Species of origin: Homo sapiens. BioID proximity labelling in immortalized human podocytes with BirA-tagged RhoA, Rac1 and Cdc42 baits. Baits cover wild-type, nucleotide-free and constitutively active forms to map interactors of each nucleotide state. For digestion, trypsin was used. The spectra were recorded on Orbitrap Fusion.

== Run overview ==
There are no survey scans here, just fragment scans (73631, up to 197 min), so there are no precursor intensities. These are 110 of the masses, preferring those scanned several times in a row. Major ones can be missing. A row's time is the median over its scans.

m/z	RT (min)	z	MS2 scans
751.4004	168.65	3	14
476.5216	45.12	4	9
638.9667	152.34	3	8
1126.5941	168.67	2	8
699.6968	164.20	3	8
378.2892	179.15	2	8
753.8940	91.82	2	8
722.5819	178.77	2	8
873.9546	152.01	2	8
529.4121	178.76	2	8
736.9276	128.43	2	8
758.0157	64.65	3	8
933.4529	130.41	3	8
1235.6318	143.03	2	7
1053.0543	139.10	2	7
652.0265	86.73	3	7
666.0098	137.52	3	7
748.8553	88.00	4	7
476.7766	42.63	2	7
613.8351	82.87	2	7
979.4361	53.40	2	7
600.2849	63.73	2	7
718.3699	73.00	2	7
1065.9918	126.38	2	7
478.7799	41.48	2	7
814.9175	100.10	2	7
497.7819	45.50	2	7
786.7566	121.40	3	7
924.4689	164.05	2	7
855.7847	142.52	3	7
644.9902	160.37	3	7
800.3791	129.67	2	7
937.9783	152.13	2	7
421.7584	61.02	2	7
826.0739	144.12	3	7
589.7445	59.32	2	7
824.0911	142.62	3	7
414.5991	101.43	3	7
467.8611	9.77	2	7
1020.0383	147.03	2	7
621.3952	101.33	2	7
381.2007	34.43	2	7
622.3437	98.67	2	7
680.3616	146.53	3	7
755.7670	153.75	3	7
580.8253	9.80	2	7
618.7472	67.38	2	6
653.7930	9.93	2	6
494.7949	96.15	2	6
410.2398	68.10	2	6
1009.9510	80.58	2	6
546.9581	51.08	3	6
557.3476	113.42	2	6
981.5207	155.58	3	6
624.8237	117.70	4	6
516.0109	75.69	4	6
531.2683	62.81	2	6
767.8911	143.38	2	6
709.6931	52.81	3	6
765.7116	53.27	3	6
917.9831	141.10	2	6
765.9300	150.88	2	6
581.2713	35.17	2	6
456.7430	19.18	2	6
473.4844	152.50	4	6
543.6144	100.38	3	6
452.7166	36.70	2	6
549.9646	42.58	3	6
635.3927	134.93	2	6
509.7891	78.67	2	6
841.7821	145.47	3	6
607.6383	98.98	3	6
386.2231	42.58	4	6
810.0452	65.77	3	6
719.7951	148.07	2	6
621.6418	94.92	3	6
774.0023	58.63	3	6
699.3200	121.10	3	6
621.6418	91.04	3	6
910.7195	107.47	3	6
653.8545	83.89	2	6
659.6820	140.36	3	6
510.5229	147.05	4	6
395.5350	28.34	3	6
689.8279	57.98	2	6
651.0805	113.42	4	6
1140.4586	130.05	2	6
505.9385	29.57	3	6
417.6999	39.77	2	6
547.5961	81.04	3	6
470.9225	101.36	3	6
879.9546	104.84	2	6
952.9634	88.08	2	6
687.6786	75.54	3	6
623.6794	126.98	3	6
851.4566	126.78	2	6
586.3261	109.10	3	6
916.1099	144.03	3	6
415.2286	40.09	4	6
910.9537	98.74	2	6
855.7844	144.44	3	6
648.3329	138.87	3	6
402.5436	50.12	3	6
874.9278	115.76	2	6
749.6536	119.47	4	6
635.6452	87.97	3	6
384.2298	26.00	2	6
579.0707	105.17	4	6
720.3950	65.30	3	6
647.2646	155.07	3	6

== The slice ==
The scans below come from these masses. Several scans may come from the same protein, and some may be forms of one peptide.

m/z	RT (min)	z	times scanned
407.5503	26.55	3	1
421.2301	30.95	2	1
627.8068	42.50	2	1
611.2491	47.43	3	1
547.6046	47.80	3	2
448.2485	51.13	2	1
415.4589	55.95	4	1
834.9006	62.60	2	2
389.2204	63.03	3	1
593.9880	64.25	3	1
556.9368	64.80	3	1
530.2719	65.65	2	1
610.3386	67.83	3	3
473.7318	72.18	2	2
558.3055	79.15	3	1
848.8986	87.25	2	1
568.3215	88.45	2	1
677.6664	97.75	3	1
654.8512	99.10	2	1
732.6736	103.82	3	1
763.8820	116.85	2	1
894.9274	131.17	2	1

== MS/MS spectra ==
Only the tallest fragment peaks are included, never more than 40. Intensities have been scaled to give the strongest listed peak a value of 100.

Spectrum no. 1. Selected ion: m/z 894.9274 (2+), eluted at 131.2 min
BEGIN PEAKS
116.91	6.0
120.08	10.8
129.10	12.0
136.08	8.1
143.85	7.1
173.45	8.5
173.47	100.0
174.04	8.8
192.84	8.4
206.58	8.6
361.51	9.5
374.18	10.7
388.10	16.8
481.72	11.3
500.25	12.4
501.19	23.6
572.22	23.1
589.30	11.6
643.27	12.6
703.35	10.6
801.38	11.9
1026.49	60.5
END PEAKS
Possible identities:
  C[+58.0055]VIFEIPGAPDDEAVR: 0.90
From: Splicing factor 45 (RBM17, Q96I25)
Explained peaks: 589.30 y5, 801.38 y7, 1026.49 y10, 374.18 b3, 120.08 F immonium

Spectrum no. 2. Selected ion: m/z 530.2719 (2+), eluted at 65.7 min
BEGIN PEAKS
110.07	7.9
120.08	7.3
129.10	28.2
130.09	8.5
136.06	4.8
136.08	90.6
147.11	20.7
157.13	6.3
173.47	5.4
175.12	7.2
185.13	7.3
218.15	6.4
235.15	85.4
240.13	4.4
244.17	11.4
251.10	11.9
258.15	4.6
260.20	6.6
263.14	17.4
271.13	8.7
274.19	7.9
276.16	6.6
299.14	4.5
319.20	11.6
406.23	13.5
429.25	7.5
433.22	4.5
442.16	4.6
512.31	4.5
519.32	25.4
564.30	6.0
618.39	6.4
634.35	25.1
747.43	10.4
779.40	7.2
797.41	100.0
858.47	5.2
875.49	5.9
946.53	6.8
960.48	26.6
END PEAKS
Possible identities:
  VYYDISTAK: 0.99
From: Rho-associated protein kinase 2 (ROCK2, O75116)
Explained peaks: 147.11 y1, 218.15 y2, 319.20 y3, 406.23 y4, 519.32 y5, 634.35 y6, 797.41 y7, 960.48 y8, 263.14 b2, 129.10 y1-H2O, 130.09 y1-NH3, 779.40 y7-H2O, 235.15 a2, 442.16 int YYD, 136.08 Y immonium
Looks chimeric with: IAQEIASLSK (2+), giving 185.13 b2, 618.39 y6, 747.43 y7, 875.49 y8, 946.53 y9

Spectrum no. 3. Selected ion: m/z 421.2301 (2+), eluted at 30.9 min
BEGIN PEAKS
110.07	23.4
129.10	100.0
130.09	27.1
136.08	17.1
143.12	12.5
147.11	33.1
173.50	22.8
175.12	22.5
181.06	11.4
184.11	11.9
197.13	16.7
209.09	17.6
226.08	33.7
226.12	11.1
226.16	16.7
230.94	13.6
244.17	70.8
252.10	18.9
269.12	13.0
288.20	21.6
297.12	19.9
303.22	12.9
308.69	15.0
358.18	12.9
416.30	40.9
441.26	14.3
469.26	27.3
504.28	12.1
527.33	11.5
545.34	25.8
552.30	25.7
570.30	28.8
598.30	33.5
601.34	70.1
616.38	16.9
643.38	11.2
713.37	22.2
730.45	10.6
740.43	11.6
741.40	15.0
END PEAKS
Possible identities:
  [-17.0265]-QNAELRK: 0.85
From: Rho-associated protein kinase 2 (ROCK2, O75116)
Explained peaks: 147.11 y1, 303.22 y2, 416.30 y3, 545.34 y4, 616.38 y5, 308.69 y5++, 226.08 b2, 297.12 b3, 129.10 y1-H2O, 130.09 y1-NH3, 527.33 y4-H2O, 269.12 a3

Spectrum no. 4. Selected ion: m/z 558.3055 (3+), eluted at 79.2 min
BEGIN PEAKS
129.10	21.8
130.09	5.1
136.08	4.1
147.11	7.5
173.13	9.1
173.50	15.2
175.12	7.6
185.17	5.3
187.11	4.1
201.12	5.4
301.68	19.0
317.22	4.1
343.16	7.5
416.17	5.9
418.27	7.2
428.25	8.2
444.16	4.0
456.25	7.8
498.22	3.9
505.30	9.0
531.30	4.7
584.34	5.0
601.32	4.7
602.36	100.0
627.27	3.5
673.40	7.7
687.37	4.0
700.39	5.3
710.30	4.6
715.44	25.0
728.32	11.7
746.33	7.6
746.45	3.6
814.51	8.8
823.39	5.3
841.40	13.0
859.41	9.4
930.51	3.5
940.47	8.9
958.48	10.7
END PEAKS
Possible identities:
  EEKEETLVIPSTGIK: 0.99
From: Protein LTV1 homolog (LTV1, Q96GA3)
Explained peaks: 147.11 y1, 317.22 y3, 418.27 y4, 505.30 y5, 602.36 y6, 301.68 y6++, 715.44 y7, 814.51 y8, 746.33 b6, 859.41 b7, 958.48 b8, 129.10 y1-H2O, 130.09 y1-NH3, 201.12 y4-NH3++, 584.34 y6-H2O, 498.22 b4-H2O, 627.27 b5-H2O, 728.32 b6-H2O, 841.40 b7-H2O, 940.47 b8-H2O, 343.16 int PSTG, 456.25 int PSTGI

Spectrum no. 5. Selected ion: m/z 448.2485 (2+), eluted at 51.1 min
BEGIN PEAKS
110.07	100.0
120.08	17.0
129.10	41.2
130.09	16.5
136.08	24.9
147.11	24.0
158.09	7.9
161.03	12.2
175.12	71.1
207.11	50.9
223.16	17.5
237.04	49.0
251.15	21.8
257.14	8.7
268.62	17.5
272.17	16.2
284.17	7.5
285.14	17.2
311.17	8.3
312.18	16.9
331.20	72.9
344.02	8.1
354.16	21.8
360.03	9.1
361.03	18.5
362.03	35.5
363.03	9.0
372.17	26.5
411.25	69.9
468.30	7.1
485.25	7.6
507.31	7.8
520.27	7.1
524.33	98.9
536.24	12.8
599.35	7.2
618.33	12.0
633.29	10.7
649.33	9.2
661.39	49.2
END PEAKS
Possible identities:
  SFHLVHR: 0.99
From: Protein LTV1 homolog (LTV1, Q96GA3)
Explained peaks: 175.12 y1, 312.18 y2, 411.25 y3, 524.33 y4, 661.39 y5, 331.20 y5++, 372.17 b3, 485.25 b4, 158.09 y1-NH3, 507.31 y4-NH3, 354.16 b3-H2O, 207.11 a2, 223.16 int HL-CO, 251.15 int HL, 257.14 int FH-CO, 285.14 int FH, 110.07 H immonium, 120.08 F immonium

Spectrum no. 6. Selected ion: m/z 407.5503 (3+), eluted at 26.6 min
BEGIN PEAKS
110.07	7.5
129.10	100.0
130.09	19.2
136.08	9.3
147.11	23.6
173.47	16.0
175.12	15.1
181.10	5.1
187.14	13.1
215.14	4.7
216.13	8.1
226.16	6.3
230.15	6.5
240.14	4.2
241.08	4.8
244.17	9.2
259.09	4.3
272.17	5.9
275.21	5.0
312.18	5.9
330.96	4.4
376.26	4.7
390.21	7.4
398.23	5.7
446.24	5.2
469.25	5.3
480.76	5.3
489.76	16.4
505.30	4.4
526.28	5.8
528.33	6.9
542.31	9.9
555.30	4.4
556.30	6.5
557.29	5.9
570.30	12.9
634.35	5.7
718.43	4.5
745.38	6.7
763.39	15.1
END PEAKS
Possible identities:
  KEVTEEEKTK: 0.99
From: Histone deacetylase 1 (HDAC1, Q13547)
Explained peaks: 147.11 y1, 376.26 y3, 505.30 y4, 634.35 y5, 763.39 y6, 129.10 y1-H2O, 130.09 y1-NH3, 745.38 y6-H2O, 240.14 b2-H2O, 230.15 a2

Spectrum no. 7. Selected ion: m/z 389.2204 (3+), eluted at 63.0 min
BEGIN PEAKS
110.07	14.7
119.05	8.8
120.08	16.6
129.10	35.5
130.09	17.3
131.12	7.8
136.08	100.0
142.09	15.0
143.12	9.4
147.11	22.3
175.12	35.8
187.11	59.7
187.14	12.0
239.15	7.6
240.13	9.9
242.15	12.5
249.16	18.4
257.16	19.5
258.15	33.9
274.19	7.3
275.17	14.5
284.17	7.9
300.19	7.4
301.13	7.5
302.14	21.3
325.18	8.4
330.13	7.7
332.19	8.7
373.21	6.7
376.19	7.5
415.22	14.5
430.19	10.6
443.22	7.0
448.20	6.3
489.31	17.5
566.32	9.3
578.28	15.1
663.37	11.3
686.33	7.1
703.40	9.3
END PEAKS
Possible identities:
  YLK[+58.0055]DVTLQK: 0.70
From: Large ribosomal subunit protein uL22 (RPL17, P18621), if the peptide is right
Explained peaks: 147.11 y1, 275.17 y2, 489.31 y4, 703.40 y6, 578.28 b4, 129.10 y1-H2O, 130.09 y1-NH3, 257.16 y2-H2O, 258.15 y2-NH3, 249.16 a2, 415.22 int LK[+58.0055]D, 136.08 Y immonium

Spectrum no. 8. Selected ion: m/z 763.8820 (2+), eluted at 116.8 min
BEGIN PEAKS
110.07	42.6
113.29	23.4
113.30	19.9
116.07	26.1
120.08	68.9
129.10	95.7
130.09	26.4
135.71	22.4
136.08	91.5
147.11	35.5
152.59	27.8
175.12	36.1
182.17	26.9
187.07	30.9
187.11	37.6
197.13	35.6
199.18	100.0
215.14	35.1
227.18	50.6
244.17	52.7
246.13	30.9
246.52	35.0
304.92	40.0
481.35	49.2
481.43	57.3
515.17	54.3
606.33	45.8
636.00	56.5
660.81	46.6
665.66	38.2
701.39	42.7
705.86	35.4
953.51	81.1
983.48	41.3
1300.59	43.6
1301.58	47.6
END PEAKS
Possible identities:
  IIDC[+58.0055]AFTVTFNPK: 0.90
From: Methionine aminopeptidase 2 (METAP2, P50579)
Explained peaks: 147.11 y1, 244.17 y2, 606.33 y5, 953.51 y8, 1300.59 y11, 227.18 b2, 129.10 y1-H2O, 130.09 y1-NH3, 199.18 a2, 120.08 F immonium

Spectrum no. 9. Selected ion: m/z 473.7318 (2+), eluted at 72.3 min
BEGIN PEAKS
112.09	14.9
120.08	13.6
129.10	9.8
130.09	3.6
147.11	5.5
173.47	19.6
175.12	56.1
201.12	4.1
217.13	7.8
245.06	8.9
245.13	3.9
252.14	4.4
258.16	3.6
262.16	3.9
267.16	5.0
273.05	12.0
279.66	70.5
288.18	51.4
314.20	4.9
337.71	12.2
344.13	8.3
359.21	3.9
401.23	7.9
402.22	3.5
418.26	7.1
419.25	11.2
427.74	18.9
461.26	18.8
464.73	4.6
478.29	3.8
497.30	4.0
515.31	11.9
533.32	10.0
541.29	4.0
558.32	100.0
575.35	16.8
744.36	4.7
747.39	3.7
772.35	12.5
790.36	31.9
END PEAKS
Possible identities:
  [-17.0265]-QC[+58.0055]VPFRR: 0.95
From: Large ribosomal subunit protein uL22 (RPL17, P18621)
Explained peaks: 175.12 y1, 478.29 y3, 575.35 y4, 288.18 y4++, 337.71 y5++, 273.05 b2, 772.35 b6, 314.20 y2-NH3, 461.26 y3-NH3, 558.32 y4-NH3, 279.66 y4-NH3++, 245.06 a2, 344.13 a3, 744.36 a6, 464.73 prec-H2O++, 217.13 int PF-CO, 245.13 int PF, 401.23 int PFR, 112.09 R-NH3 immonium, 120.08 F immonium

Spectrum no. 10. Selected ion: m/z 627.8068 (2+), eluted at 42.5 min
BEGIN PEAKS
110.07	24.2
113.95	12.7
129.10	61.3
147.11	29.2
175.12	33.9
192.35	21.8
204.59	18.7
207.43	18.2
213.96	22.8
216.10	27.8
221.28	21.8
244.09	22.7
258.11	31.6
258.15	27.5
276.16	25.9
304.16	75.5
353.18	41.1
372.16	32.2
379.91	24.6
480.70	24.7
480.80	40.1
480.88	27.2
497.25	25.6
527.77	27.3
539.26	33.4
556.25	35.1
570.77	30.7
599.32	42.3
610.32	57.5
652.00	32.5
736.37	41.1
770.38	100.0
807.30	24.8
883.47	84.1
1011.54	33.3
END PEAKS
Possible identities:
  NEQLTLHDER: 0.99
From: Protein LTV1 homolog (LTV1, Q96GA3)
Explained peaks: 175.12 y1, 304.16 y2, 556.25 y4, 770.38 y6, 883.47 y7, 1011.54 y8, 244.09 b2, 372.16 b3, 497.25 y8-H2O++, 216.10 a2, 258.11 int EQ, 110.07 H immonium

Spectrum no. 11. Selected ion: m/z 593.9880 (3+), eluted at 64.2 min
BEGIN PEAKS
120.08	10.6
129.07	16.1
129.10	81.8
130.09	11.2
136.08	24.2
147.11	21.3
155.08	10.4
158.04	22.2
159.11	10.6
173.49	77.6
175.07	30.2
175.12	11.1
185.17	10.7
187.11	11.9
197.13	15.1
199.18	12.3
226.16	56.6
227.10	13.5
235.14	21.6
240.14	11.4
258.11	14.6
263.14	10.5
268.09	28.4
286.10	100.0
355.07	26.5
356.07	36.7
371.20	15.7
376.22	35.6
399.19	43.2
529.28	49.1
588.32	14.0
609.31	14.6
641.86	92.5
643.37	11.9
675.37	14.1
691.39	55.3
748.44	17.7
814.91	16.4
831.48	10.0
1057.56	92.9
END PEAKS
Possible identities:
  [+27.9949]-EQIVPKPEEEVAQKK: 0.40
From: Large ribosomal subunit protein uL22 (RPL17, P18621), if the peptide is right
Explained peaks: 147.11 y1, 1057.56 y9, 529.28 y9++, 641.86 y11++, 691.39 y12++, 158.04 b1, 286.10 b2, 399.19 b3, 129.10 y1-H2O, 130.09 y1-NH3, 268.09 b2-H2O, 258.11 a2, 371.20 a3, 588.32 prec-NH3+++, 197.13 int VP, 226.16 int PK, 227.10 int PE

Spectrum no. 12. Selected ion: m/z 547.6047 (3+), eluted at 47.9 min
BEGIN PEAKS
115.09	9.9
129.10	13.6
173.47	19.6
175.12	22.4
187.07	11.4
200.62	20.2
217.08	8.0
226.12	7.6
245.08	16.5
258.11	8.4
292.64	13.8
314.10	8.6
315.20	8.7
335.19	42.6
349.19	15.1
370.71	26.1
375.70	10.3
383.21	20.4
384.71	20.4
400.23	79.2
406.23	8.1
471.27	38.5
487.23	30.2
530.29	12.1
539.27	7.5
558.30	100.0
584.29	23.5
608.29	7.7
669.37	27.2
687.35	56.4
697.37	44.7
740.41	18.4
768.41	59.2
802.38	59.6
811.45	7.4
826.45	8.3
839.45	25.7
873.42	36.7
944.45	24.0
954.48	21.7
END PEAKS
Possible identities:
  SQRDPLAADESAPQR: 0.99
From: Protein LTV1 homolog (LTV1, Q96GA3)
Explained peaks: 175.12 y1, 400.23 y3, 200.62 y3++, 471.27 y4, 558.30 y5, 687.35 y6, 802.38 y7, 873.42 y8, 944.45 y9, 487.23 b4, 584.29 b5, 292.64 b5++, 697.37 b6, 349.19 b6++, 768.41 b7, 384.71 b7++, 839.45 b8, 954.48 b9, 383.21 y3-NH3, 375.70 b7-H2O++, 740.41 a7, 811.45 a8, 187.07 int AD, 217.08 int ES, 226.12 int PQ, 245.08 int DE, 258.11 int AAD

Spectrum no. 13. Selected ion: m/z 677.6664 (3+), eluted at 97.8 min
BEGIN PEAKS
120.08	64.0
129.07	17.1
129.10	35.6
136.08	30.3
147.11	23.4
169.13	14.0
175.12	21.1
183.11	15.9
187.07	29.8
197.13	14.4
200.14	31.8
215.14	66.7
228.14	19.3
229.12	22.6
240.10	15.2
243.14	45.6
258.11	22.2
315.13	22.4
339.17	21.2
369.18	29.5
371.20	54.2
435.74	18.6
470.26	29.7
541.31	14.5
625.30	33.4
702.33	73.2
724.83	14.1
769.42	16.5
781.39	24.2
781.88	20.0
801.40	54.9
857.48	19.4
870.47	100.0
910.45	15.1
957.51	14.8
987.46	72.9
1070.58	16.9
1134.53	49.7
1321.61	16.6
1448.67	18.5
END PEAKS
Possible identities:
  IEQVIGAGEFGEVC[+58.0055]SGHLK: 0.99
From: Ephrin type-B receptor 2 (EPHB2, P29323)
Explained peaks: 147.11 y1, 541.31 y5, 702.33 y6, 801.40 y7, 987.46 y9, 1134.53 y10, 724.83 y14++, 243.14 b2, 371.20 b3, 470.26 b4, 129.10 y1-H2O, 215.14 a2, 129.07 int GA, 187.07 int GE, 200.14 int QV-CO, 228.14 int QV, 229.12 int EV, 240.10 int EQ-H2O, 258.11 int EQ, 315.13 int GAGE, 120.08 F immonium

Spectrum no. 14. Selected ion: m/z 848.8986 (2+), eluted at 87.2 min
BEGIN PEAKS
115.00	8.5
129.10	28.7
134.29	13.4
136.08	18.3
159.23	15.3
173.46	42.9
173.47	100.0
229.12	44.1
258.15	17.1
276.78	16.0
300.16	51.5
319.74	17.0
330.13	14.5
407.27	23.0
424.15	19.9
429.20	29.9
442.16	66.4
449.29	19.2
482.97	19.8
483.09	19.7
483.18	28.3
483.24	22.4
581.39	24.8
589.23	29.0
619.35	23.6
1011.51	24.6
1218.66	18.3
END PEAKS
Possible identities:
  [+27.9949]-SIAEEQYSDLEKEK: 0.30
  S[+27.9949]IAEEQYSDLEKEK: 0.10
These differ only in where the modification sits.
From: Rho-associated protein kinase 2 (ROCK2, O75116), if the peptide is right
Explained peaks for the leading candidate: 1011.51 y8, 229.12 b2, 300.16 b3, 429.20 b4, 129.10 y1-H2O, 258.15 y2-H2O, 330.13 int AEE, 136.08 Y immonium

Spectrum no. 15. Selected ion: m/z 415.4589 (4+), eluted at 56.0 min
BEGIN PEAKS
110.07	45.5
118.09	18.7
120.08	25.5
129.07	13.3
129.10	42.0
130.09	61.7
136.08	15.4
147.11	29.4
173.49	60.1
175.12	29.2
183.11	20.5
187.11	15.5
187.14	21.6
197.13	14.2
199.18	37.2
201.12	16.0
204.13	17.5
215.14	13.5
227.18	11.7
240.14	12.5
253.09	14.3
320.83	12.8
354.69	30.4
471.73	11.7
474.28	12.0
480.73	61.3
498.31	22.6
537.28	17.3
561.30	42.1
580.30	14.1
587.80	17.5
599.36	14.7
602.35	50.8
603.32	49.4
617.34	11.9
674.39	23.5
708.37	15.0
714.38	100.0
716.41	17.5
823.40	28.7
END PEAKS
Possible identities:
  NEQLTLHDERFEK: 0.99
From: Protein LTV1 homolog (LTV1, Q96GA3)
Explained peaks: 147.11 y1, 708.37 y5, 354.69 y5++, 823.40 y6, 480.73 y7++, 320.83 y7+++, 537.28 y8++, 587.80 y9++, 129.10 y1-H2O, 130.09 y1-NH3, 471.73 y7-H2O++, 110.07 H immonium, 120.08 F immonium

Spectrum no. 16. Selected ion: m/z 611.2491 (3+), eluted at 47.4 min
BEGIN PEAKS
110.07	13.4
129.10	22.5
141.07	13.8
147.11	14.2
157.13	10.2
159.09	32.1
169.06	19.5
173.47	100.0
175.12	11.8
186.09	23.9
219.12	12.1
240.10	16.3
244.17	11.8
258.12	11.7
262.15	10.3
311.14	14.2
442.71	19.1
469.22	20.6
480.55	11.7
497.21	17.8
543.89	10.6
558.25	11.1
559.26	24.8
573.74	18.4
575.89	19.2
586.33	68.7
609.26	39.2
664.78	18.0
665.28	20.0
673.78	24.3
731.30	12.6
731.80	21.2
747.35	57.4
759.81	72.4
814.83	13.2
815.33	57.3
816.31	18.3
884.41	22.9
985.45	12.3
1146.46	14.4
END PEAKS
Possible identities:
  ANQGDEAC[+58.0055]THC[+58.0055]PINSR: 0.99
From: Ephrin type-B receptor 2 (EPHB2, P29323)
Explained peaks: 175.12 y1, 262.15 y2, 586.33 y5, 747.35 y6, 884.41 y7, 442.71 y7++, 985.45 y8, 1146.46 y9, 573.74 y9++, 609.26 y10++, 673.78 y11++, 731.30 y12++, 759.81 y13++, 186.09 b2, 664.78 y11-H2O++, 814.83 y14-H2O++, 815.33 y14-NH3++, 169.06 b2-NH3, 110.07 H immonium, 665.28 y11-H2O++ 13C, 731.80 y12++ 13C

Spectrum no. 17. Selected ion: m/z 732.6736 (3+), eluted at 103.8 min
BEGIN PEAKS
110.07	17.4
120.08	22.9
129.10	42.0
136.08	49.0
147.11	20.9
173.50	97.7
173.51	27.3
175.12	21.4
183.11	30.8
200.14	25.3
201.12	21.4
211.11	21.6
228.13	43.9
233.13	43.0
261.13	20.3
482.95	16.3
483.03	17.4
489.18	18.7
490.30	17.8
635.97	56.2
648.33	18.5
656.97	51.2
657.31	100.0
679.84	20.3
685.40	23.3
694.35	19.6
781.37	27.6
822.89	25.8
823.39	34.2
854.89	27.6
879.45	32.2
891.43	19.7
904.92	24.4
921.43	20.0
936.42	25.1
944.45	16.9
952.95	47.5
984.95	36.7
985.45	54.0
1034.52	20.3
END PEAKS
Possible identities:
  INPYM[+15.9949]SSPC[+58.0055]HIEM[+15.9949]ILTEK: 0.90
From: Large ribosomal subunit protein uL22 (RPL17, P18621)
Explained peaks: 147.11 y1, 490.30 y4, 879.45 y7, 694.35 y11++, 781.37 y13++, 854.89 y14++, 936.42 y15++, 984.95 y16++, 656.97 y16+++, 228.13 b2, 129.10 y1-H2O, 822.89 y14-CH4SO++, 952.95 y16-CH4SO++, 211.11 b2-NH3, 200.14 a2, 110.07 H immonium, 136.08 Y immonium, 657.31 y16+++ 13C, 823.39 y14-CH4SO++ 13C, 985.45 y16++ 13C

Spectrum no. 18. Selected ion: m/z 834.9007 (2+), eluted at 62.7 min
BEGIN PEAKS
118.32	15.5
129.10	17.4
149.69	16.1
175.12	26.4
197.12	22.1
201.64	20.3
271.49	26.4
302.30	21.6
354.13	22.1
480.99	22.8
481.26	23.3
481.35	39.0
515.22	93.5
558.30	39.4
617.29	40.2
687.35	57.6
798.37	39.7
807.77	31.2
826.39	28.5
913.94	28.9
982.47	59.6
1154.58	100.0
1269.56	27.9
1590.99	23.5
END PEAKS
Possible identities:
  [+27.9949]-SQRDPLAADESAPQR: 0.30
  S[+27.9949]QRDPLAADESAPQR: 0.10
These differ only in where the modification sits.
From: Protein LTV1 homolog (LTV1, Q96GA3), if the peptide is right
Explained peaks for the leading candidate: 175.12 y1, 558.30 y5, 687.35 y6, 1154.58 y11, 515.22 b4, 982.47 b9, 1269.56 b12, 826.39 prec-NH3++

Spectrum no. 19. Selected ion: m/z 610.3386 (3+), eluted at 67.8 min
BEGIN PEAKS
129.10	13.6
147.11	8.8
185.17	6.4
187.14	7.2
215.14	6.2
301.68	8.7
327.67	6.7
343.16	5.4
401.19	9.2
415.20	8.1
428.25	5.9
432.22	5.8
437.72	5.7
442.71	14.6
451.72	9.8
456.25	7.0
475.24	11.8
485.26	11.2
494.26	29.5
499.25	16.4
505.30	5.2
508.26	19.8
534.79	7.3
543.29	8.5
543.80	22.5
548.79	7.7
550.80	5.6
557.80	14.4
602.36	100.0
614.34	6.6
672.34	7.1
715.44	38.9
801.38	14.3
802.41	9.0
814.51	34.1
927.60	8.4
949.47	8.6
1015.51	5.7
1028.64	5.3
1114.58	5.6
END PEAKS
Against scan 4, this peptide measures about 156.10 Da heavier. Shared peaks include scan 4's y1, y5, y6, y6++, y7 and y8. Moved by the same mass: that scan's b7 to 1015.51 (b8 here), b8 to 1114.58 (b9 here).
Possible identities:
  REEKEETLVIPSTGIK: 0.99
From: Protein LTV1 homolog (LTV1, Q96GA3)
Explained peaks: 147.11 y1, 505.30 y5, 602.36 y6, 301.68 y6++, 715.44 y7, 814.51 y8, 927.60 y9, 1028.64 y10, 415.20 b3, 543.29 b4, 672.34 b5, 801.38 b6, 401.19 b6++, 451.72 b7++, 1015.51 b8, 508.26 b8++, 1114.58 b9, 557.80 b9++, 614.34 b10++, 129.10 y1-H2O, 327.67 b5-H2O++, 442.71 b7-H2O++, 499.25 b8-H2O++, 548.79 b9-H2O++, 187.14 int TL-CO, 215.14 int TL, 343.16 int PSTG, 456.25 int PSTGI

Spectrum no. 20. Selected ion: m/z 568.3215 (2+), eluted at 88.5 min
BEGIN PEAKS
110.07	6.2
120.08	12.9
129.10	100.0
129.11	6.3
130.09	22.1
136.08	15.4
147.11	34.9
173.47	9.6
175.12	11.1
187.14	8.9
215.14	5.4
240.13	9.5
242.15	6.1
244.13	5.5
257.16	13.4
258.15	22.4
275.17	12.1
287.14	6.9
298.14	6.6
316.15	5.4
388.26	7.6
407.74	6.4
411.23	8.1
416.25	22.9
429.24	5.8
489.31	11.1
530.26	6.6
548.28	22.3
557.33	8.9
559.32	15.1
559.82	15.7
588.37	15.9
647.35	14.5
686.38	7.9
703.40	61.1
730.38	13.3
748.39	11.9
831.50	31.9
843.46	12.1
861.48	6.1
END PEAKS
Possible identities:
  [+27.9949]-YLKDVTLQK: 0.90
From: Large ribosomal subunit protein uL22 (RPL17, P18621)
Explained peaks: 147.11 y1, 275.17 y2, 388.26 y3, 489.31 y4, 588.37 y5, 703.40 y6, 831.50 y7, 416.25 y7++, 548.28 b4, 647.35 b5, 748.39 b6, 861.48 b7, 129.10 y1-H2O, 130.09 y1-NH3, 257.16 y2-H2O, 258.15 y2-NH3, 686.38 y6-NH3, 407.74 y7-NH3++, 287.14 b2-H2O, 730.38 b6-H2O, 843.46 b7-H2O, 559.32 prec-H2O++, 559.82 prec-NH3++, 187.14 int TL-CO, 215.14 int TL, 242.15 int LQ, 244.13 int KD, 298.14 int DVT-H2O, 316.15 int DVT, 429.24 int DVTL, 136.08 Y immonium

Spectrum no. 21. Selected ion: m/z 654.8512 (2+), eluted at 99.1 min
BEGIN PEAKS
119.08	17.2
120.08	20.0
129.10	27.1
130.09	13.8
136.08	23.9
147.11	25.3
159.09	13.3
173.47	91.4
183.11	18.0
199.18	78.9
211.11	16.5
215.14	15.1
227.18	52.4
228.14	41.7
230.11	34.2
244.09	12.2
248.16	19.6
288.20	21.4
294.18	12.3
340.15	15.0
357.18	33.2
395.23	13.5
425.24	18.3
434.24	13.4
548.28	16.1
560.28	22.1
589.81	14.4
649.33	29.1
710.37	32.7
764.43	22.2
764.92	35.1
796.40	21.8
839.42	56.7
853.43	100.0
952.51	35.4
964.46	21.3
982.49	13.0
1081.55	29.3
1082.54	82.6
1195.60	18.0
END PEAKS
Possible identities:
  LLTQGFTNWTK: 0.99
From: SWI/SNF-related matrix-associated actin-dependent regulator of chromatin subfamily A member 1 (SMARCA1, P28370)
Explained peaks: 147.11 y1, 248.16 y2, 434.24 y3, 548.28 y4, 649.33 y5, 796.40 y6, 853.43 y7, 1082.54 y9, 1195.60 y10, 227.18 b2, 129.10 y1-H2O, 130.09 y1-NH3, 964.46 y8-NH3, 199.18 a2, 215.14 int LT, 230.11 int TQ, 120.08 F immonium, 159.09 W immonium

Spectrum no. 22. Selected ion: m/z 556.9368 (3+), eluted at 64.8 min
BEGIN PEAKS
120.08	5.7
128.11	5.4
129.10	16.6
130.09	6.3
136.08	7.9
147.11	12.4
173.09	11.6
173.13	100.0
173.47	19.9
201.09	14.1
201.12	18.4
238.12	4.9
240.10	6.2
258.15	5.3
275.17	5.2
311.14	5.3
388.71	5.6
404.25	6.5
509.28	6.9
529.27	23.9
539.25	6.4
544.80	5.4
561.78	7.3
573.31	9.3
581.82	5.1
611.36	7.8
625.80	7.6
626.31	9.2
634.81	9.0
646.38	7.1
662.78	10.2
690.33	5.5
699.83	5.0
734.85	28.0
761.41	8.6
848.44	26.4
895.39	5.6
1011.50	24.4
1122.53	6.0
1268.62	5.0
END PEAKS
Possible identities:
  SIAEEQYSDLEKEK: 0.99
From: Rho-associated protein kinase 2 (ROCK2, O75116)
Explained peaks: 147.11 y1, 404.25 y3, 646.38 y5, 761.41 y6, 848.44 y7, 1011.50 y8, 1268.62 y10, 634.81 y10++, 734.85 y12++, 201.12 b2, 129.10 y1-H2O, 130.09 y1-NH3, 258.15 y2-H2O, 1122.53 y9-NH3, 625.80 y10-H2O++, 690.33 y11-H2O++, 173.13 a2, 173.09 int AE-CO, 201.09 int AE, 136.08 Y immonium, 626.31 y10-H2O++ 13C

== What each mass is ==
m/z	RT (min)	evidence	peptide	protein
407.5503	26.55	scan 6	KEVTEEEKTK	HDAC1
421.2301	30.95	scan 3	[-17.0265]-QNAELRK	ROCK2
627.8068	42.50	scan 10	NEQLTLHDER	LTV1
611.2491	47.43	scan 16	ANQGDEAC[+58.0055]THC[+58.0055]PINSR	EPHB2
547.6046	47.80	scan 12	SQRDPLAADESAPQR	LTV1
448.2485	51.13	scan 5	SFHLVHR	LTV1
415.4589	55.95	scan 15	NEQLTLHDERFEK	LTV1
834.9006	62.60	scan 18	[+27.9949]-SQRDPLAADESAPQR (only a guess)	LTV1, if the peptide is right
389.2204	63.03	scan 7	YLK[+58.0055]DVTLQK (uncertain)	RPL17, if the peptide is right
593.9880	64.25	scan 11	[+27.9949]-EQIVPKPEEEVAQKK (only a guess)	RPL17, if the peptide is right
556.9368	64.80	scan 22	SIAEEQYSDLEKEK	ROCK2
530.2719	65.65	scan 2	VYYDISTAK	ROCK2
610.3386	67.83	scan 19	REEKEETLVIPSTGIK	LTV1
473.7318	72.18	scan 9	[-17.0265]-QC[+58.0055]VPFRR	RPL17
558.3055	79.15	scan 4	EEKEETLVIPSTGIK	LTV1
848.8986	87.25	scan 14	[+27.9949]-SIAEEQYSDLEKEK (only a guess)	ROCK2, if the peptide is right
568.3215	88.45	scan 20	[+27.9949]-YLKDVTLQK	RPL17
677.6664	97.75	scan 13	IEQVIGAGEFGEVC[+58.0055]SGHLK	EPHB2
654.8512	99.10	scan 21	LLTQGFTNWTK	SMARCA1
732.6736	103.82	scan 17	INPYM[+15.9949]SSPC[+58.0055]HIEM[+15.9949]ILTEK	RPL17
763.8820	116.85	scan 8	IIDC[+58.0055]AFTVTFNPK	METAP2
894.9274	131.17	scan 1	C[+58.0055]VIFEIPGAPDDEAVR	RBM17

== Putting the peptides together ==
- Scans 2, 3 and 22: 3 peptides of Rho-associated protein kinase 2 (ROCK2, O75116). These scans cover residues 844-850, 930-943 and 1317-1325 of its 1388 residues. Scan 14 may belong here too.
- Scans 4, 5, 10, 12, 15 and 19: 6 peptides of Protein LTV1 homolog (LTV1, Q96GA3). These scans cover residues 17-38, 93-108 and 253-265 of its 475 residues. Scan 18 may belong here too.
- Scans 9, 17 and 20: 3 peptides of Large ribosomal subunit protein uL22 (RPL17, P18621). These scans cover residues 47-62 and 136-153 of its 184 residues. Scans 7 and 11 may belong here too.
- Scans 13 and 16: 2 peptides of Ephrin type-B receptor 2 (EPHB2, P29323). These scans cover residues 279-294 and 623-641 of its 1055 residues.